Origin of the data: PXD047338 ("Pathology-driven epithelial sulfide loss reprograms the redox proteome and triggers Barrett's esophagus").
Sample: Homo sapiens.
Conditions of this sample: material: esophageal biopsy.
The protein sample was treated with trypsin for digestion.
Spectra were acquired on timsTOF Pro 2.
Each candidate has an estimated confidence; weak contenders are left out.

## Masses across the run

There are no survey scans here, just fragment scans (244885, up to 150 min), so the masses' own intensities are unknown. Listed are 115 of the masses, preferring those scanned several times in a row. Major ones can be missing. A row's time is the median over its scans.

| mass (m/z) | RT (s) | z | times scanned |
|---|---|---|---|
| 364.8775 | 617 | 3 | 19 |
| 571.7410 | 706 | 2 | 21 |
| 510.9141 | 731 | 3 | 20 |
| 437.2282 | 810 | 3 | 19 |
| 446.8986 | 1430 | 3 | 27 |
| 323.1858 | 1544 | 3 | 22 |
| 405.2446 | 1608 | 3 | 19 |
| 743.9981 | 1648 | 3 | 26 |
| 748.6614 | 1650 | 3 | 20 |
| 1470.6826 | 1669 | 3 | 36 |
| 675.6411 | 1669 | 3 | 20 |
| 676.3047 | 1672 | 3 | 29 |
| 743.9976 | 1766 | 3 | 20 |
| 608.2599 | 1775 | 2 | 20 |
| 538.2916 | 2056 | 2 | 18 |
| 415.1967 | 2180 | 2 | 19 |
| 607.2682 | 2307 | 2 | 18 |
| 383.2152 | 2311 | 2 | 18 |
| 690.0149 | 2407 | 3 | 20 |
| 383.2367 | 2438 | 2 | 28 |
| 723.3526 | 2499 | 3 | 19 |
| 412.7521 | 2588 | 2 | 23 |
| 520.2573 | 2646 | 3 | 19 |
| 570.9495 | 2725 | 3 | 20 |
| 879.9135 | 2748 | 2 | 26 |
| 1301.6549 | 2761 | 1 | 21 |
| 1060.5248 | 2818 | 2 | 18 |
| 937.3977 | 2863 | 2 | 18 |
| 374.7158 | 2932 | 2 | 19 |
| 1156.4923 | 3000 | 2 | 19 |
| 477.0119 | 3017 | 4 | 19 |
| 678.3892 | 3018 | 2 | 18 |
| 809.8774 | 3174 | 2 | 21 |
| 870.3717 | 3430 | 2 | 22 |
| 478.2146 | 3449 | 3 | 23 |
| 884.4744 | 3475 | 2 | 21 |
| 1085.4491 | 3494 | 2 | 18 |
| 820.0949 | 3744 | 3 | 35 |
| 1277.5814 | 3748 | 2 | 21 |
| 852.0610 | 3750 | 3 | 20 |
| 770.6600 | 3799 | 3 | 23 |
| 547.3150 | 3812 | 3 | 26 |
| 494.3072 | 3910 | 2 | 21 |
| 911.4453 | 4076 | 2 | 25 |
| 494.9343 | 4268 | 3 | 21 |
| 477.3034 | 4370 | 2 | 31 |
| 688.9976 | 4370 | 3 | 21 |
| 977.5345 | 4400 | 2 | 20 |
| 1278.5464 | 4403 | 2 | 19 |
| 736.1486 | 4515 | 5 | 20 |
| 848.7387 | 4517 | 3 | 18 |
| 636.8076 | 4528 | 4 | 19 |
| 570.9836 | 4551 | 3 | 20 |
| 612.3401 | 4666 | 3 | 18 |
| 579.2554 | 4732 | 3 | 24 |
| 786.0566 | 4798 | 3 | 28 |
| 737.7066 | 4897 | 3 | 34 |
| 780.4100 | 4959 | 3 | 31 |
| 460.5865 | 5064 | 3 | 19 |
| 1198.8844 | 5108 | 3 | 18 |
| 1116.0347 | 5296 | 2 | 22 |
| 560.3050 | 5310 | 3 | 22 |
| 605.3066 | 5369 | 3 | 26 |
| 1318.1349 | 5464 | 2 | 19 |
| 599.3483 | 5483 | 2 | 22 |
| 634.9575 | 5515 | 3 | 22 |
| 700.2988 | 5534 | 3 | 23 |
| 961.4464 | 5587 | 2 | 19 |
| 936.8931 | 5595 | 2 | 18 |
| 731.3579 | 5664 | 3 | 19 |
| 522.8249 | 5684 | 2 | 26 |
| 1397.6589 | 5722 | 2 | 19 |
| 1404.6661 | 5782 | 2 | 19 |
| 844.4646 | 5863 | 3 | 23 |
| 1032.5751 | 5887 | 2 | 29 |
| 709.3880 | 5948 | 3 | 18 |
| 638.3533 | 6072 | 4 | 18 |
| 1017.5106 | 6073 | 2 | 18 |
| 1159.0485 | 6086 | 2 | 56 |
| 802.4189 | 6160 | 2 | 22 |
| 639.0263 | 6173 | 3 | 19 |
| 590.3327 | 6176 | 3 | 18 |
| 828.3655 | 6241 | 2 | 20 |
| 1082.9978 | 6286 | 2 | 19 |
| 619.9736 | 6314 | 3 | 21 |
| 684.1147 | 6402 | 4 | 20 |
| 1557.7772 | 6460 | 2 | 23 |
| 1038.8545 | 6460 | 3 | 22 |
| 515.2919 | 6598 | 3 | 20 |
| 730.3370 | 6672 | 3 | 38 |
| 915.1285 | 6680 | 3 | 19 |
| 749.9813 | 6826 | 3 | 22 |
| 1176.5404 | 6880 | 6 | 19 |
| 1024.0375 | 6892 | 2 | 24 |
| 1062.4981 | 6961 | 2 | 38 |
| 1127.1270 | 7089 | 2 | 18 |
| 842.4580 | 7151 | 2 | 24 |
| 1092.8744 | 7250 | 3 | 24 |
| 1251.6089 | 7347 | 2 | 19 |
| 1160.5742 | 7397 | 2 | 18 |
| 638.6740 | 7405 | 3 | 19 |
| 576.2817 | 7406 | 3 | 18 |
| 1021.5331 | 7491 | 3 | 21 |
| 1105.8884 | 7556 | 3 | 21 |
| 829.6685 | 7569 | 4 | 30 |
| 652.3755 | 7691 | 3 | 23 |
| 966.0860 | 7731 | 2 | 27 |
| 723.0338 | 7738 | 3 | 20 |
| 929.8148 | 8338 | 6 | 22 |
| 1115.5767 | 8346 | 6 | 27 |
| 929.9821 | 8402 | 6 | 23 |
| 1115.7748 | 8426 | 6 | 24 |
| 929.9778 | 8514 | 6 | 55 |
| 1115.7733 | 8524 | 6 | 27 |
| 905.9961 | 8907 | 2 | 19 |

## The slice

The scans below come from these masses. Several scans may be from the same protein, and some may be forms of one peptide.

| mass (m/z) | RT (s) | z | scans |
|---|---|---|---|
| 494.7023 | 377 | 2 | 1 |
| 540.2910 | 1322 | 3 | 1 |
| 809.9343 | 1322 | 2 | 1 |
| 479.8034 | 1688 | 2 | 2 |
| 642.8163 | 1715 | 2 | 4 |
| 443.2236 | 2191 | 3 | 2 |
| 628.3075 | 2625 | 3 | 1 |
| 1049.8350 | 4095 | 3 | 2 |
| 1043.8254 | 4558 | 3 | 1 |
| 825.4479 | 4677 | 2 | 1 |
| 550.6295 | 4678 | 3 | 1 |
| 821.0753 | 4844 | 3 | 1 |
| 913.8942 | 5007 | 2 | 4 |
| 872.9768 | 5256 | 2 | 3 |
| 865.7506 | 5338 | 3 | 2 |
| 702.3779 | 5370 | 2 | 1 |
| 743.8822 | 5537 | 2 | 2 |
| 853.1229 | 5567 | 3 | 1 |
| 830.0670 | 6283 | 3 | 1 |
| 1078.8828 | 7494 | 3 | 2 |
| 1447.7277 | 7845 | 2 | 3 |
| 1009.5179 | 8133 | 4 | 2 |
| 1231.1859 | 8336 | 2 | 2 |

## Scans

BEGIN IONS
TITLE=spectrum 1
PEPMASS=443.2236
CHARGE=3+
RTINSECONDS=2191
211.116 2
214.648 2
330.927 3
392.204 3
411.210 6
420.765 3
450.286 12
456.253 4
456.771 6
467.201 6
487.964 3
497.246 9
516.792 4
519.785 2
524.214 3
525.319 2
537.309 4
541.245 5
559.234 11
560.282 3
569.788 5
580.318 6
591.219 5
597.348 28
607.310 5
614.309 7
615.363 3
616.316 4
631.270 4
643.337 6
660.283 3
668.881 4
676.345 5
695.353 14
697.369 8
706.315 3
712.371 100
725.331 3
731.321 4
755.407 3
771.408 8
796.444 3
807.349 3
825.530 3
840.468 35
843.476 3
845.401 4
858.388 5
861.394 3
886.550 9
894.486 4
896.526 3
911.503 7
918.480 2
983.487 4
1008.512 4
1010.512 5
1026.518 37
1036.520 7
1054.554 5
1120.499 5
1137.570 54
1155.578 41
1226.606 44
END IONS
Plausible peptides:
1. TAEDAKDFFKR	very high, 99%
Source protein: Prefoldin subunit 5 (PFDN5, Q99471)
Fragment matches: 450.29: y3; 597.35: y4; 712.37: y5; 840.47: y6; 911.50: y7; 456.25: y7++; 1026.52: y8; 1155.58: y9; 1226.61: y10; 731.32: b7; 580.32: y4-NH3; 695.35: y5-NH3; 894.49: y7-NH3; 1008.51: y8-H2O; 1137.57: y9-H2O; 569.79: y9-NH3++

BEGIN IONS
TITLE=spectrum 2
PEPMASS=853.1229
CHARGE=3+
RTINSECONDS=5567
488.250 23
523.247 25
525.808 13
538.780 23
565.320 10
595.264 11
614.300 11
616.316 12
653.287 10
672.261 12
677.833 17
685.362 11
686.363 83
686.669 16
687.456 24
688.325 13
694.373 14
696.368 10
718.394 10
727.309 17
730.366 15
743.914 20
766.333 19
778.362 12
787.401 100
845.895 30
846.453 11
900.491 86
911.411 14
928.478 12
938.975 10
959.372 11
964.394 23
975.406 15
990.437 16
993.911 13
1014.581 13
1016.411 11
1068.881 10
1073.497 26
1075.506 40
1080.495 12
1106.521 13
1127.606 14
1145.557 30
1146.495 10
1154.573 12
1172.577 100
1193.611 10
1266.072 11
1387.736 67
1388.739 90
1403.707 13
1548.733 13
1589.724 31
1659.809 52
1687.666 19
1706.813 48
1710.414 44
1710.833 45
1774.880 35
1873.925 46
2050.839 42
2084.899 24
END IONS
Plausible peptides: unknown
Several fragments fit a peptide of similar m/z: VRDPAGQEGYVPYNILTPYPGPR, 3+, precursor 853.77. Ions: 686.36: y6; 900.49: y8; 1073.50: b10; 1172.58: b11; 1387.74: y12; 1659.81: b15

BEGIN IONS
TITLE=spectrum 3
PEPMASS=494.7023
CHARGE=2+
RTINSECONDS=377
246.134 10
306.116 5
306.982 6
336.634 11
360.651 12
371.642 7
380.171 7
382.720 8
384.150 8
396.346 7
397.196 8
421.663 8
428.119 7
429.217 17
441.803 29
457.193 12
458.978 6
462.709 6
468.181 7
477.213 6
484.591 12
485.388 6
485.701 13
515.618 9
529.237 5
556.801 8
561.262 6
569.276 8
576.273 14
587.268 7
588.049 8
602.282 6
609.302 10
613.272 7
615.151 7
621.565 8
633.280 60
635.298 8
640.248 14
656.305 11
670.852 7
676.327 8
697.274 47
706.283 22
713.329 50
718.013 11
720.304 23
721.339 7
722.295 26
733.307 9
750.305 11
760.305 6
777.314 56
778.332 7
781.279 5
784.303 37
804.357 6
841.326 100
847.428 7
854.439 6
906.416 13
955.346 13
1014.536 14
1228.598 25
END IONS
Plausible peptides:
1. FGSGMNM(diox)GR	low, 60%
2. FGSGM(diox)NMGR	very low, 30%
Localization is not certain.
Source protein: Heterogeneous nuclear ribonucleoprotein M (HNRNPM, P52272)
Fragment matches (best match): 640.25: y5; 697.27: y6; 784.30: y7; 841.33: y8; 384.15: y7-NH3++; 485.70: prec-H2O++

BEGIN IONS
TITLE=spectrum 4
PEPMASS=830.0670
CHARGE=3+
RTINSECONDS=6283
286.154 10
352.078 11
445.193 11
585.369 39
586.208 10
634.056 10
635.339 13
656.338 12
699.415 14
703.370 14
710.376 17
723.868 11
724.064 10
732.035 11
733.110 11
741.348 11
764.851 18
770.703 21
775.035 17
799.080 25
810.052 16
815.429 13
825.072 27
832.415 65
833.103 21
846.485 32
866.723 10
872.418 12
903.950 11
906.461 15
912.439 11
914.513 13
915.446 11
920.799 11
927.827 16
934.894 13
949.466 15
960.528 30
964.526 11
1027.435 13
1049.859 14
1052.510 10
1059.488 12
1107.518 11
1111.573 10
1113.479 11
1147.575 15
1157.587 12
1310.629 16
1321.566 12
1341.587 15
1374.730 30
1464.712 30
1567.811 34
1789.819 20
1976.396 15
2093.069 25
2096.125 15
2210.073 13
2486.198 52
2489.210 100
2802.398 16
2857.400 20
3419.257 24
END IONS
Plausible peptides:
1. KGW(kyn)EVVESDLYAM(ox)NFNPIISR	very low, 35%
2. something else	moderate, 65%
Source protein: NAD(P)H dehydrogenase [quinone] 1 (NQO1, P15559), if the peptide is right
Fragment matches: 585.37: y5; 699.42: y6; 846.49: y7; 960.53: y8; 703.37: b6; 832.42: b7; 1147.58: b10; 1310.63: b11; 764.85: b13++; 1789.82: b15; 2210.07: b19-NH3; 445.19: int(ESDL)

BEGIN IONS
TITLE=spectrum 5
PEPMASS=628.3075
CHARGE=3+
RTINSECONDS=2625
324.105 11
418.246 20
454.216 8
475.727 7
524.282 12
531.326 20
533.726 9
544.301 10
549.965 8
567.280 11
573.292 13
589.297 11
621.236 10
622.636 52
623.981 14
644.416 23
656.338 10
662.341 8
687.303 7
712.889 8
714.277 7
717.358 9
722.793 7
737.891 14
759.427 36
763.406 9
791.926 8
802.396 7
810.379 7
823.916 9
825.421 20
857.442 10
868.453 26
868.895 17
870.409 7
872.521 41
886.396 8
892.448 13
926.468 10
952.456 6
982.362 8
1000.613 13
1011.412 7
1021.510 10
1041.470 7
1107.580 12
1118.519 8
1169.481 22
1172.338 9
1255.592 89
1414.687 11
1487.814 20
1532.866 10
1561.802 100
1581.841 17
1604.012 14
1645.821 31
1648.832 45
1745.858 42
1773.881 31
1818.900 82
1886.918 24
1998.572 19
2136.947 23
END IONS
Plausible peptides:
1. M(ox)SSSEEESKIDLLDRK	very high, 99%
Source protein: Tyrosine--tRNA ligase, cytoplasmic (YARS1, P54577)
Fragment matches: 418.25: y3; 531.33: y4; 644.42: y5; 759.43: y6; 872.52: y7; 1000.61: y8; 737.89: y12++; 1561.80: y13; 1648.83: y14; 868.45: y15++; 1011.41: b9; 868.90: b15++; 622.64: prec-NH3+++

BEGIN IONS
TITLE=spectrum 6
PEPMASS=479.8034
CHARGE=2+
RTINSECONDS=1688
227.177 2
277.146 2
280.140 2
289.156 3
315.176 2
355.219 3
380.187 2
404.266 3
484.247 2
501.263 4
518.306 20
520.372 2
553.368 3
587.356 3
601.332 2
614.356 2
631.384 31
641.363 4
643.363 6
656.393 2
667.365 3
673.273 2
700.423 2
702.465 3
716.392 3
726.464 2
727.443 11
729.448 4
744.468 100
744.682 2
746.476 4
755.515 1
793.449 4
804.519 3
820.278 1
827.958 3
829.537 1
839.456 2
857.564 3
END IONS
Plausible peptides:
1. TILLNTKR	very high, 99%
Source protein: Ras GTPase-activating-like protein IQGAP1 (IQGAP1, P46940)
Fragment matches: 404.27: y3; 518.31: y4; 631.38: y5; 744.47: y6; 857.56: y7; 656.39: b6; 614.36: y5-NH3; 726.46: y6-H2O; 727.44: y6-NH3; 227.18: int(IL)

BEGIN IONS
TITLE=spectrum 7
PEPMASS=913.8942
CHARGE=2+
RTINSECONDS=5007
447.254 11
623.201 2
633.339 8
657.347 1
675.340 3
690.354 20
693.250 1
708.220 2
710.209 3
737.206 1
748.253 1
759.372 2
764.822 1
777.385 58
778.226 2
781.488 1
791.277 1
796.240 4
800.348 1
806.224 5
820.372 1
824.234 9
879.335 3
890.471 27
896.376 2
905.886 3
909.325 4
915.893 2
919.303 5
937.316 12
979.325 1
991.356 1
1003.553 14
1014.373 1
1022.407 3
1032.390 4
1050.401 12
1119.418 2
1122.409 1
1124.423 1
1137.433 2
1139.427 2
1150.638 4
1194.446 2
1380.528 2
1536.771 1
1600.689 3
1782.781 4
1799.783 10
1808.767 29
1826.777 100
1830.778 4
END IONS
Plausible peptides:
1. EATSVYHDM(ox)SIDSPMK	low, 60%
2. something else	low, 40%
Source protein: Rhotekin-2 (RTKN2, Q8IZC4), if the peptide is right
Fragment matches: 690.35: y6; 777.39: y7; 1050.40: b9; 1137.43: b10; 759.37: y7-H2O; 1022.41: y9-NH3; 1032.39: b9-H2O

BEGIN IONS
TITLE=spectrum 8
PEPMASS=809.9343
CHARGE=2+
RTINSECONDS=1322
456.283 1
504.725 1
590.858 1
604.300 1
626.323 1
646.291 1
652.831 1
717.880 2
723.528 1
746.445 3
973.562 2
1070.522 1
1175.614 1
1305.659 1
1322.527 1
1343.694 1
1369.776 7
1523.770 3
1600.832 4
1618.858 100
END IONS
Plausible peptides:
1. SVKEDSNLTLQEKK	high, 90%
Source protein: Ras GTPase-activating-like protein IQGAP1 (IQGAP1, P46940)
Fragment matches: 746.45: y6; 973.56: y8; 1175.61: y10; 652.83: y11++; 1070.52: b10-NH3; 1618.86: prec

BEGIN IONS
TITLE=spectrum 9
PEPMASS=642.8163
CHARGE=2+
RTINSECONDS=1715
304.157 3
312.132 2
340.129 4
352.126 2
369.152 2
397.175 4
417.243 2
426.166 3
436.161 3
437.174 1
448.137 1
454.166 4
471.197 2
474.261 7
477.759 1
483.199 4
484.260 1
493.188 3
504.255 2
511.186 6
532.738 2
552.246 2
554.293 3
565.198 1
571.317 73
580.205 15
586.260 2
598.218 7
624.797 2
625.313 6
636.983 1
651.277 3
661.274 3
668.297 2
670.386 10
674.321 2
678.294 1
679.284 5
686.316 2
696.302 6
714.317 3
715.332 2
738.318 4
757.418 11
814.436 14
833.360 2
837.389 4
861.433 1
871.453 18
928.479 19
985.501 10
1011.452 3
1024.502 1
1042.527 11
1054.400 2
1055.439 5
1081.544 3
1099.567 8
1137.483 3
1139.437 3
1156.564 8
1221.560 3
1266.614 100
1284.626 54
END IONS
Plausible peptides:
1. QGGGGGGGSVPGIER	very high, 99%
Source protein: Heterogeneous nuclear ribonucleoprotein M (HNRNPM, P52272)
Fragment matches: 304.16: y2; 417.24: y3; 474.26: y4; 571.32: y5; 670.39: y6; 757.42: y7; 814.44: y8; 871.45: y9; 928.48: y10; 985.50: y11; 1042.53: y12; 1156.56: y14; 471.20: b7; 714.32: b10; 554.29: y5-NH3; 1024.50: y12-H2O; 1081.54: y13-H2O; 340.13: b5-NH3; 454.17: b7-NH3; 511.19: b8-NH3; 598.22: b9-NH3; 696.30: b10-H2O; 686.32: a10; 1284.63: prec

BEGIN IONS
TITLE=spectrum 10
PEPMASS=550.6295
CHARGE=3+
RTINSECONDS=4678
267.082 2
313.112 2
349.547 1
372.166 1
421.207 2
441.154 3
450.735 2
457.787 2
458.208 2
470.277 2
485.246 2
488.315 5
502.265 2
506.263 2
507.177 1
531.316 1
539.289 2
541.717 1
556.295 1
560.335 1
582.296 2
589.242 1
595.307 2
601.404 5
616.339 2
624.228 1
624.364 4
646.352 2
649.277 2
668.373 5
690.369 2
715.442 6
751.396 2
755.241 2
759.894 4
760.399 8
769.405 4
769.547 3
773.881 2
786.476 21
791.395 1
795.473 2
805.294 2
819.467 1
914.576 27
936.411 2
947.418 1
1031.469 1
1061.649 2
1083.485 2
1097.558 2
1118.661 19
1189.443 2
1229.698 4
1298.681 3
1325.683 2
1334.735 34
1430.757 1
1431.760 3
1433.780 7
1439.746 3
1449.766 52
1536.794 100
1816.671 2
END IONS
Plausible peptides:
1. ISDSEGFKANLSLLR	very high, 99%
Source protein: Splicing factor, proline- and glutamine-rich (SFPQ, P23246)
Fragment matches: 488.32: y4; 601.40: y5; 715.44: y6; 786.48: y7; 914.58: y8; 457.79: y8++; 1061.65: y9; 531.32: y9++; 1118.66: y10; 624.36: y11++; 1334.74: y12; 1449.77: y13; 1536.79: y14; 589.24: b6; 1229.70: y11-H2O; 1431.76: y13-H2O; 759.89: y14-H2O++; 760.40: y14-NH3++; 1031.47: b10-H2O

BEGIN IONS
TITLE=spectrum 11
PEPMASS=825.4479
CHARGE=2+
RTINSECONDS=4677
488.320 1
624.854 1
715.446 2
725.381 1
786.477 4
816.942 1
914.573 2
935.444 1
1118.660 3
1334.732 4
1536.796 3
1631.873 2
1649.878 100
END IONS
The same neutral mass as scan 10, in a different charge state and at about the same time. Shared peaks include scan 10's y4, y6, y7, y8, y10, y12 and y14.
Plausible peptides:
1. ISDSEGFKANLSLLR	very high, 99%
Source protein: Splicing factor, proline- and glutamine-rich (SFPQ, P23246)
Fragment matches: 488.32: y4; 715.45: y6; 786.48: y7; 914.57: y8; 1118.66: y10; 1334.73: y12; 725.38: y13++; 1536.80: y14; 935.44: b9; 1649.88: prec

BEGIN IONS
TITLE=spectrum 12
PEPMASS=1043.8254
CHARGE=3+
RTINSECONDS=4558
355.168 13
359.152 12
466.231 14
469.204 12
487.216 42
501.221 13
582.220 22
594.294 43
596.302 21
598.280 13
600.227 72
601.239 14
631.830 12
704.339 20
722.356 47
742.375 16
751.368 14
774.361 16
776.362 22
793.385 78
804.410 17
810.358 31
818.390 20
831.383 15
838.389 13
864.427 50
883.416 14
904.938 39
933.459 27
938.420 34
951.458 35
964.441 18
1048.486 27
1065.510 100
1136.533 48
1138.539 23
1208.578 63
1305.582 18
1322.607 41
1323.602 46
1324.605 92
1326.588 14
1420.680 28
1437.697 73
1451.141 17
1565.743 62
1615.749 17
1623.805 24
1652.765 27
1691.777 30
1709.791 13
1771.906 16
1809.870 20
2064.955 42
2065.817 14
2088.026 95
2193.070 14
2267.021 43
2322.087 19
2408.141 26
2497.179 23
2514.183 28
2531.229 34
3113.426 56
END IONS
Plausible peptides:
1. QSGQTDPLQKEELQS(-h2o)GVDAANSAAQQYQR	very low, 15%
2. QSGQTDPLQKEE(-h2o)LQSGVDAANSAAQQYQR	very low, 10%
3. QSGQTDPLQKE(-h2o)ELQSGVDAANSAAQQYQR	very low, 10%
4. something else	moderate, 65%
Localization is not certain.
Source protein: Ras GTPase-activating-like protein IQGAP1 (IQGAP1, P46940), if the peptide is right
Fragment matches (best match): 466.23: y3; 594.29: y4; 722.36: y5; 793.39: y6; 864.43: y7; 951.46: y8; 1065.51: y9; 1136.53: y10; 1322.61: y12; 774.36: y15++; 838.39: y16++; 1208.58: y22++; 2064.96: b20; 2408.14: b24; 776.36: y6-NH3; 933.46: y8-H2O; 1048.49: y9-NH3; 1305.58: y12-NH3; 1420.68: y26-NH3++; 600.23: b6-NH3; 810.36: b8-NH3; 938.42: b9-NH3; 598.28: b11-NH3++; 1323.60: b12-H2O; 1324.61: b12-NH3; 1437.70: b13-NH3; 1565.74: b14-NH3; 1691.78: b16-NH3

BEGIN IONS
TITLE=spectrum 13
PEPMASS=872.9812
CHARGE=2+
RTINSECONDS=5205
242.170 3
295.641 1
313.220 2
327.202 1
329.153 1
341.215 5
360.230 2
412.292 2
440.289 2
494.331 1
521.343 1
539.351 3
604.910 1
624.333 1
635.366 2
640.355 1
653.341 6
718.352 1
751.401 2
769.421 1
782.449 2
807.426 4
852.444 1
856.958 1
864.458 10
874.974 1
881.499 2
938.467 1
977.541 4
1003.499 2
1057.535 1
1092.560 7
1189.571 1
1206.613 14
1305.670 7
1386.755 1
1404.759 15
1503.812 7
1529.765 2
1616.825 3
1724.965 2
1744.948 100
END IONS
Plausible peptides:
1. GALVVVNDLGGDFKGVGK	very high, 99%
Source protein: Peroxisomal multifunctional enzyme type 2 (HSD17B4, P51659)
Fragment matches: 360.23: y4; 807.43: y8; 864.46: y9; 977.54: y10; 1092.56: y11; 1206.61: y12; 1305.67: y13; 653.34: y13++; 1404.76: y14; 1503.81: y15; 341.22: b4; 440.29: b5; 539.35: b6; 881.50: b9; 1189.57: y12-NH3; 1386.76: y14-H2O; 521.34: b6-H2O; 751.40: b8-NH3; 313.22: a4; 412.29: a5; 1744.95: prec

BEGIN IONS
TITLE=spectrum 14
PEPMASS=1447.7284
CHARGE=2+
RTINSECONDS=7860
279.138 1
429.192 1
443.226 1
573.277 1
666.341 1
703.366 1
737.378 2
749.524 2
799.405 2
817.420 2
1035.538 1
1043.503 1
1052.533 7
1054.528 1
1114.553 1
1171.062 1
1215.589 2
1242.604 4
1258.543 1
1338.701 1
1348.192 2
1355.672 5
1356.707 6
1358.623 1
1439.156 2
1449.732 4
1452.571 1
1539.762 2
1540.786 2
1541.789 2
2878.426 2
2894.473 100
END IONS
Plausible peptides:
1. TVLELM(ox)NPEAQLPQVYPFAADLYQK	high, 90%
Source protein: Ras GTPase-activating-like protein IQGAP1 (IQGAP1, P46940)
Fragment matches: 666.34: y5; 737.38: y6; 1052.53: y9; 1215.59: y10; 1539.76: y13; 703.37: b6; 817.42: b7; 1043.50: b9; 1114.55: b10; 1242.60: b11; 1355.67: b12; 799.41: b7-H2O

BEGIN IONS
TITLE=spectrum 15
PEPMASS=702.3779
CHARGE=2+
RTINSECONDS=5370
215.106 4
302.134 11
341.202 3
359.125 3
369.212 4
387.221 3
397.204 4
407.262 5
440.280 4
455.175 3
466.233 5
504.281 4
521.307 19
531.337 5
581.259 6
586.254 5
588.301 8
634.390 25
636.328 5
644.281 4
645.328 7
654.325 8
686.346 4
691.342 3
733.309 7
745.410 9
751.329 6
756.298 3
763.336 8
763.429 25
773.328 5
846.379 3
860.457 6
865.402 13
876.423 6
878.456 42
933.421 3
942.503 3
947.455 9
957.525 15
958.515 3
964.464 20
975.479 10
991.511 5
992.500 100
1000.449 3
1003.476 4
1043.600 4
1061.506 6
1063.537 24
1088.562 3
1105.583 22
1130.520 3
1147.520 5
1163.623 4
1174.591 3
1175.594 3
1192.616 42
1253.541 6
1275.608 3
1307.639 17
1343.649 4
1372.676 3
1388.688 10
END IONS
Compared with scan 13, this peptide measures about 341.21 Da lighter. The peaks in common include scan 13's b5. Moved by the same mass: that scan's y10 to 636.33 (y6 here), y12 to 865.40 (y8 here), y13 to 964.46 (y9 here), y14 to 1063.54 (y10 here).
Plausible peptides:
1. GALVVVNDLGGDFK	high, 90%
Source protein: Peroxisomal multifunctional enzyme type 2 (HSD17B4, P51659)
Fragment matches: 466.23: y4; 636.33: y6; 865.40: y8; 964.46: y9; 1063.54: y10; 440.28: b5; 947.46: y9-NH3

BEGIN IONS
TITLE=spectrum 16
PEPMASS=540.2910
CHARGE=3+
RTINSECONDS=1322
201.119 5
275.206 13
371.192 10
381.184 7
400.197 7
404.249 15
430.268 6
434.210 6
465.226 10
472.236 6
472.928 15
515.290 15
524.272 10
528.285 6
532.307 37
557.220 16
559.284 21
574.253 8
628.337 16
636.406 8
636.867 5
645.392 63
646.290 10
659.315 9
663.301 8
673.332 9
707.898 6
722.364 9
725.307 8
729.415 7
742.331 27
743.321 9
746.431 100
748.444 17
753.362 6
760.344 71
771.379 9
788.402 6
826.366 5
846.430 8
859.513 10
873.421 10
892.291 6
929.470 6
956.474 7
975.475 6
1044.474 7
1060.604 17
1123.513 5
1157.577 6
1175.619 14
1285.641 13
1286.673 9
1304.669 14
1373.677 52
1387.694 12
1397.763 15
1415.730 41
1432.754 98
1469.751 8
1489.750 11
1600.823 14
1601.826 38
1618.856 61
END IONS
Plausible peptides:
1. SVKEDSNLTLQEKK	very high, 99%
Source protein: Ras GTPase-activating-like protein IQGAP1 (IQGAP1, P46940)
Fragment matches: 275.21: y2; 404.25: y3; 532.31: y4; 645.39: y5; 746.43: y6; 859.51: y7; 430.27: y7++; 1060.60: y9; 1175.62: y10; 1304.67: y11; 1432.75: y12; 760.34: b7; 873.42: b8; 515.29: y4-NH3; 729.42: y6-NH3; 1286.67: y11-H2O; 1415.73: y12-NH3; 742.33: b7-H2O; 743.32: b7-NH3; 956.47: b9-H2O; 1618.86: prec; 371.19: int(LQE); 472.24: int(VKED)

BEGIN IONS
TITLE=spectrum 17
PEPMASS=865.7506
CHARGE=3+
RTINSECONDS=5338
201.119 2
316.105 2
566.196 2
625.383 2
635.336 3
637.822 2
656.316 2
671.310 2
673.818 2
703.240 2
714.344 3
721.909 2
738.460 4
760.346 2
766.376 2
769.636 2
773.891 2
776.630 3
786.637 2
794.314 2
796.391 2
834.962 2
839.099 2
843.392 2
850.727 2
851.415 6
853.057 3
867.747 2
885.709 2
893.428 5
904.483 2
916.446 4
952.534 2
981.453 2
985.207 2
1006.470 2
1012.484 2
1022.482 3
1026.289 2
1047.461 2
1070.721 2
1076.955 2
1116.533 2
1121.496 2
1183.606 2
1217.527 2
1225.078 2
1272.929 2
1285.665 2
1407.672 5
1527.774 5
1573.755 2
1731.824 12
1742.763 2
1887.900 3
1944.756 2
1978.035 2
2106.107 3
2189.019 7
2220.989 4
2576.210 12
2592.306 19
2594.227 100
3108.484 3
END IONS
Plausible peptides:
1. KFVHLLDQSDQDFQEELDLM(ox)K isolated at M+1	moderate, 80%
2. KFVHLLDQSDQDFQ(deam)EELDLM(ox)K	very low, 5%
3. something else	very low, 15%
The 1 Da shift has two readings: isotope or deamidation.
Source protein: Ras GTPase-activating-like protein IQGAP1 (IQGAP1, P46940)
Fragment matches (best match): 635.34: y5; 893.43: y7; 625.38: b5; 738.46: b6; 1183.61: b10; 1573.76: b13; 851.42: b14++; 1225.08: y20-NH3++; 2594.23: prec

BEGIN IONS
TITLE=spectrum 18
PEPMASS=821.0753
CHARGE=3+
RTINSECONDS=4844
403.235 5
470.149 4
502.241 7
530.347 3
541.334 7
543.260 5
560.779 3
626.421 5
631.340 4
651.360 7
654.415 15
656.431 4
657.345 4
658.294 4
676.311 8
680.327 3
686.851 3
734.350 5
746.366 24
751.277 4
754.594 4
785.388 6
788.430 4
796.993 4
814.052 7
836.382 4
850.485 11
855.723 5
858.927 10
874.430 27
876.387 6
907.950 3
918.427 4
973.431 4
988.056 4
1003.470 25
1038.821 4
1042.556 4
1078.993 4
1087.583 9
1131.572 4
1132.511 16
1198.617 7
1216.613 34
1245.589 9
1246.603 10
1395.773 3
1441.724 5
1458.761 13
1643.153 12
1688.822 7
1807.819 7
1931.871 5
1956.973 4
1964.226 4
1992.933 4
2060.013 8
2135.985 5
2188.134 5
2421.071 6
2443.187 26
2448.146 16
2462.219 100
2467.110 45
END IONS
Plausible peptides:
1. LKDIALGM(ox)QTEIEEQDDILDR	very high, 99%
Source protein: Synaptosomal-associated protein 29 (SNAP29, O95721)
Fragment matches: 403.24: y3; 631.34: y5; 746.37: y6; 874.43: y7; 1003.47: y8; 502.24: y8++; 1132.51: y9; 1245.59: y10; 1807.82: y15; 541.33: b5; 654.42: b6; 1087.58: b10; 1216.61: b11; 1458.76: b13; 1198.62: b11-H2O; 1441.72: b13-NH3; 785.39: b14-H2O++; 626.42: a6; 1246.60: y10 M+1

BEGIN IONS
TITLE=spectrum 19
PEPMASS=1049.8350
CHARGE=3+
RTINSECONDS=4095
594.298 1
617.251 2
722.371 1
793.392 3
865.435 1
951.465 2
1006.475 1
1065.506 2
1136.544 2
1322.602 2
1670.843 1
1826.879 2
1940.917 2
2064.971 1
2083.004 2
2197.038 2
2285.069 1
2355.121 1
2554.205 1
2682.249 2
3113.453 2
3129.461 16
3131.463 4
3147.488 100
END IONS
Plausible peptides:
1. QSGQTDPLQKEELQSGVDAANSAAQQYQR	high, 90%
Source protein: Ras GTPase-activating-like protein IQGAP1 (IQGAP1, P46940)
Fragment matches: 594.30: y4; 793.39: y6; 951.47: y8; 1065.51: y9; 1136.54: y10; 1322.60: y12; 2064.97: y19; 617.25: b6; 1940.92: b18; 1006.48: b19++; 2083.00: b20; 2197.04: b21; 2355.12: b23; 2554.21: b25; 2682.25: b26; 3147.49: prec

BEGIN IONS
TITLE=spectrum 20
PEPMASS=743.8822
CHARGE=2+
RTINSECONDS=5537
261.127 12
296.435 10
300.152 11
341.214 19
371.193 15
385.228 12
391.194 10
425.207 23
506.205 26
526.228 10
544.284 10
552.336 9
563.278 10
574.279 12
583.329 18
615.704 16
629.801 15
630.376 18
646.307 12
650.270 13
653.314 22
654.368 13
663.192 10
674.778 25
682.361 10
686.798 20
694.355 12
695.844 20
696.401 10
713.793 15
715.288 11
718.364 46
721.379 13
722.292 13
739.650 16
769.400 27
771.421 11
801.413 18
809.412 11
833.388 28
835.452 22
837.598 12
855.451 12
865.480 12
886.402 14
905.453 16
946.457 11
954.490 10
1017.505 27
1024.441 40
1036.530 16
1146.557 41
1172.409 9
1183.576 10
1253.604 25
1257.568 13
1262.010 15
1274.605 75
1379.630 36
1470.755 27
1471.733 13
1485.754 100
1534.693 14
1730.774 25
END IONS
Plausible peptides:
1. VLQELADLVDDKE	very high, 98%
Source protein: Protein LRATD1 (LRATD1, Q96KN4)
Fragment matches: 506.21: y4; 718.36: y6; 833.39: y7; 1017.51: y9; 1146.56: y10; 1274.61: y11; 694.36: y12++; 341.21: b3; 769.40: b7; 886.40: y8-H2O; 1257.57: y11-NH3; 865.48: b8-NH3; 300.15: int(LAD); 371.19: int(LQE)

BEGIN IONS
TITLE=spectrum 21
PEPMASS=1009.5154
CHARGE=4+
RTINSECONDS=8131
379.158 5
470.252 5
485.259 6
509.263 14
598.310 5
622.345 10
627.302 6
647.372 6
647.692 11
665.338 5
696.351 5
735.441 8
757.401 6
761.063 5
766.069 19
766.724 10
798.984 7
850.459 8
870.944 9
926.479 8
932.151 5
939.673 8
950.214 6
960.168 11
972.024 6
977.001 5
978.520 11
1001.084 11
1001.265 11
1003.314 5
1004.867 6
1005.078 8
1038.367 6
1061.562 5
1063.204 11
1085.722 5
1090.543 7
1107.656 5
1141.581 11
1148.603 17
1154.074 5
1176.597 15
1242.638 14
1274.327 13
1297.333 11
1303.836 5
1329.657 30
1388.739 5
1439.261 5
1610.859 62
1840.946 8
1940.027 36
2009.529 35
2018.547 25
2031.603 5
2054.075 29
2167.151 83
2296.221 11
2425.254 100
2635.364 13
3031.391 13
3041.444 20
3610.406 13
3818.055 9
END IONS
Plausible peptides:
1. RIPADTFAALKNPNAM(ox)LVNLEEPLASTYQDILYQAK	high, 90%
Source protein: Ras GTPase-activating-like protein IQGAP1 (IQGAP1, P46940)
Fragment matches: 509.26: y4; 622.35: y5; 735.44: y6; 850.46: y7; 978.52: y8; 1141.58: y9; 1242.64: y10; 1329.66: y11; 665.34: y11++; 757.40: y13++; 1610.86: y14; 1840.95: b17; 1940.03: b18; 2054.08: b19; 2167.15: b20; 2296.22: b21; 1148.60: b21++; 766.07: b21+++; 2425.25: b22; 2635.36: b24; 926.48: b9-NH3; 1388.74: b26-NH3++; 1439.26: b27-NH3++

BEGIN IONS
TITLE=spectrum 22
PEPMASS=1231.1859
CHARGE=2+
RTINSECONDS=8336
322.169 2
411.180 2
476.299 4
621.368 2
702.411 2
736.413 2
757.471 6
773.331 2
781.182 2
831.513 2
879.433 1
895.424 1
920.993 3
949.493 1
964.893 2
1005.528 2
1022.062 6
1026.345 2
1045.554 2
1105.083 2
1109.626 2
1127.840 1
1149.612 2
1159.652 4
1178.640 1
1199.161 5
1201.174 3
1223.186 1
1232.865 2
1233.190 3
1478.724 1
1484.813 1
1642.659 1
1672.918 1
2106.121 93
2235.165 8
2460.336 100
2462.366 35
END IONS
Plausible peptides:
1. LLQPPAPIM(ox)PLDTNWPLLTVSK isolated at M+1	very low, 30%
2. LLQ(deam)PPAPIM(ox)PLDTNWPLLTVSK	very low, 10%
3. something else	low, 60%
Source protein: Coatomer subunit alpha (COPA, P53621), if the peptide is right
Fragment matches (best match): 757.47: y7; 920.99: y16++; 2106.12: y19

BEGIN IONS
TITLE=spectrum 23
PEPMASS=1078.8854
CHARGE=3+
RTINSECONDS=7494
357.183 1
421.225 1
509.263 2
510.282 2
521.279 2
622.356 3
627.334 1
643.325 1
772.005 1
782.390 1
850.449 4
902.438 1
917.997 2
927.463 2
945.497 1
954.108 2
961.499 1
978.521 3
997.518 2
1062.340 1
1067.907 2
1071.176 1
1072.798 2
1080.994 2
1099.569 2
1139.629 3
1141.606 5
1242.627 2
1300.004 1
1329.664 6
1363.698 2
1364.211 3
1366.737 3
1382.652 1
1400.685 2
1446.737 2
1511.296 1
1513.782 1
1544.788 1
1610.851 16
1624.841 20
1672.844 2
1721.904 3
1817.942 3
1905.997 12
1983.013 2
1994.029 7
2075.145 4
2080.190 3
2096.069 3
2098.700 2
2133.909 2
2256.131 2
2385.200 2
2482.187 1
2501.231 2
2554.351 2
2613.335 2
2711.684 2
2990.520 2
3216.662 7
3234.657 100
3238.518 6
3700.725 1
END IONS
Against scan 21, the neutral mass is about 800.40 Da lighter. Shared peaks include that scan's y4, y5, y8, y9, y10, y11 and y14. Moved by the same mass: scan 21's b18 to 1139.63 (b11 here), b20 to 1366.74 (b13 here), b22 to 1624.84 (b15 here).
Plausible peptides:
1. AALKNPNAM(ox)LVNLEEPLASTYQDILYQAK	high, 95%
Source protein: Ras GTPase-activating-like protein IQGAP1 (IQGAP1, P46940)
Fragment matches: 509.26: y4; 622.36: y5; 978.52: y8; 1141.61: y9; 1242.63: y10; 1329.66: y11; 1400.69: y12; 1513.78: y13; 1610.85: y14; 2096.07: y18; 927.46: b9; 1139.63: b11; 627.33: b12++; 1366.74: b13; 1624.84: b15; 1721.90: b16; 918.00: b17++; 1906.00: b18; 2385.20: b22; 2613.34: b24; 1363.70: b25++; 1544.79: b28++; 961.50: y8-NH3; 1817.94: b17-NH3; 2482.19: b23-H2O; 3234.66: prec; 1364.21: b25++ M+1

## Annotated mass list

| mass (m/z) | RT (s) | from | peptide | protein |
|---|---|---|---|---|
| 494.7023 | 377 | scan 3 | FGSGMNM(diox)GR (site uncertain) | HNRNPM |
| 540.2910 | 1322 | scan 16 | SVKEDSNLTLQEKK | IQGAP1 |
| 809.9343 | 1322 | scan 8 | SVKEDSNLTLQEKK | IQGAP1 |
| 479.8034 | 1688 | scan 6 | TILLNTKR | IQGAP1 |
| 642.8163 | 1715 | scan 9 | QGGGGGGGSVPGIER | HNRNPM |
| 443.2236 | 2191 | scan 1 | TAEDAKDFFKR | PFDN5 |
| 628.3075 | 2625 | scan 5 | M(ox)SSSEEESKIDLLDRK | YARS1 |
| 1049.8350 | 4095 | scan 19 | QSGQTDPLQKEELQSGVDAANSAAQQYQR | IQGAP1 |
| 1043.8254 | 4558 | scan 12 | QSGQTDPLQKEELQS(-h2o)GVDAANSAAQQYQR (only a guess) | IQGAP1, if the peptide is right |
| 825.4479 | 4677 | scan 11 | ISDSEGFKANLSLLR | SFPQ |
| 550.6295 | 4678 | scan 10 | ISDSEGFKANLSLLR | SFPQ |
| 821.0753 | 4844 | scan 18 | LKDIALGM(ox)QTEIEEQDDILDR | SNAP29 |
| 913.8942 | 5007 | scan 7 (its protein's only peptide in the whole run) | EATSVYHDM(ox)SIDSPMK (uncertain) | RTKN2, if the peptide is right (rests on one peptide) |
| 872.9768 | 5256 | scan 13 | GALVVVNDLGGDFKGVGK | HSD17B4 |
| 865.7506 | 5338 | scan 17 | KFVHLLDQSDQDFQEELDLM(ox)K isolated at M+1 (uncertain) | IQGAP1 |
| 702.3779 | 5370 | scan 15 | GALVVVNDLGGDFK | HSD17B4 |
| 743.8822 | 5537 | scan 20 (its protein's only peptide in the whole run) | VLQELADLVDDKE | LRATD1 (rests on one peptide) |
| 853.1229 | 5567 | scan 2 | no label | - |
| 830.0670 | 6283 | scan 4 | KGW(kyn)EVVESDLYAM(ox)NFNPIISR (only a guess) | NQO1, if the peptide is right |
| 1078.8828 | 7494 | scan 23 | AALKNPNAM(ox)LVNLEEPLASTYQDILYQAK | IQGAP1 |
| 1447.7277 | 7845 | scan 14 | TVLELM(ox)NPEAQLPQVYPFAADLYQK | IQGAP1 |
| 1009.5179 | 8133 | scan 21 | RIPADTFAALKNPNAM(ox)LVNLEEPLASTYQDILYQAK | IQGAP1 |
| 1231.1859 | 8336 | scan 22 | LLQPPAPIM(ox)PLDTNWPLLTVSK isolated at M+1 (only a guess) | COPA, if the peptide is right |

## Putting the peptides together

- Scans 3 and 9: 2 peptides of Heterogeneous nuclear ribonucleoprotein M (HNRNPM, P52272). These scans cover residues 363-371 and 389-403 of its 730 residues.
- Scans 6, 8, 14, 16, 17, 19, 21 and 23: 7 peptides of Ras GTPase-activating-like protein IQGAP1 (IQGAP1, P46940). These scans cover residues 231-266, 359-387, 407-431, 871-891, 1383-1390 and 1443-1456 of its 1657 residues. Scan 12 may belong here too.
- Scans 13 and 15: 2 peptides of Peroxisomal multifunctional enzyme type 2 (HSD17B4, P51659). These scans cover residues 33-50 of its 736 residues.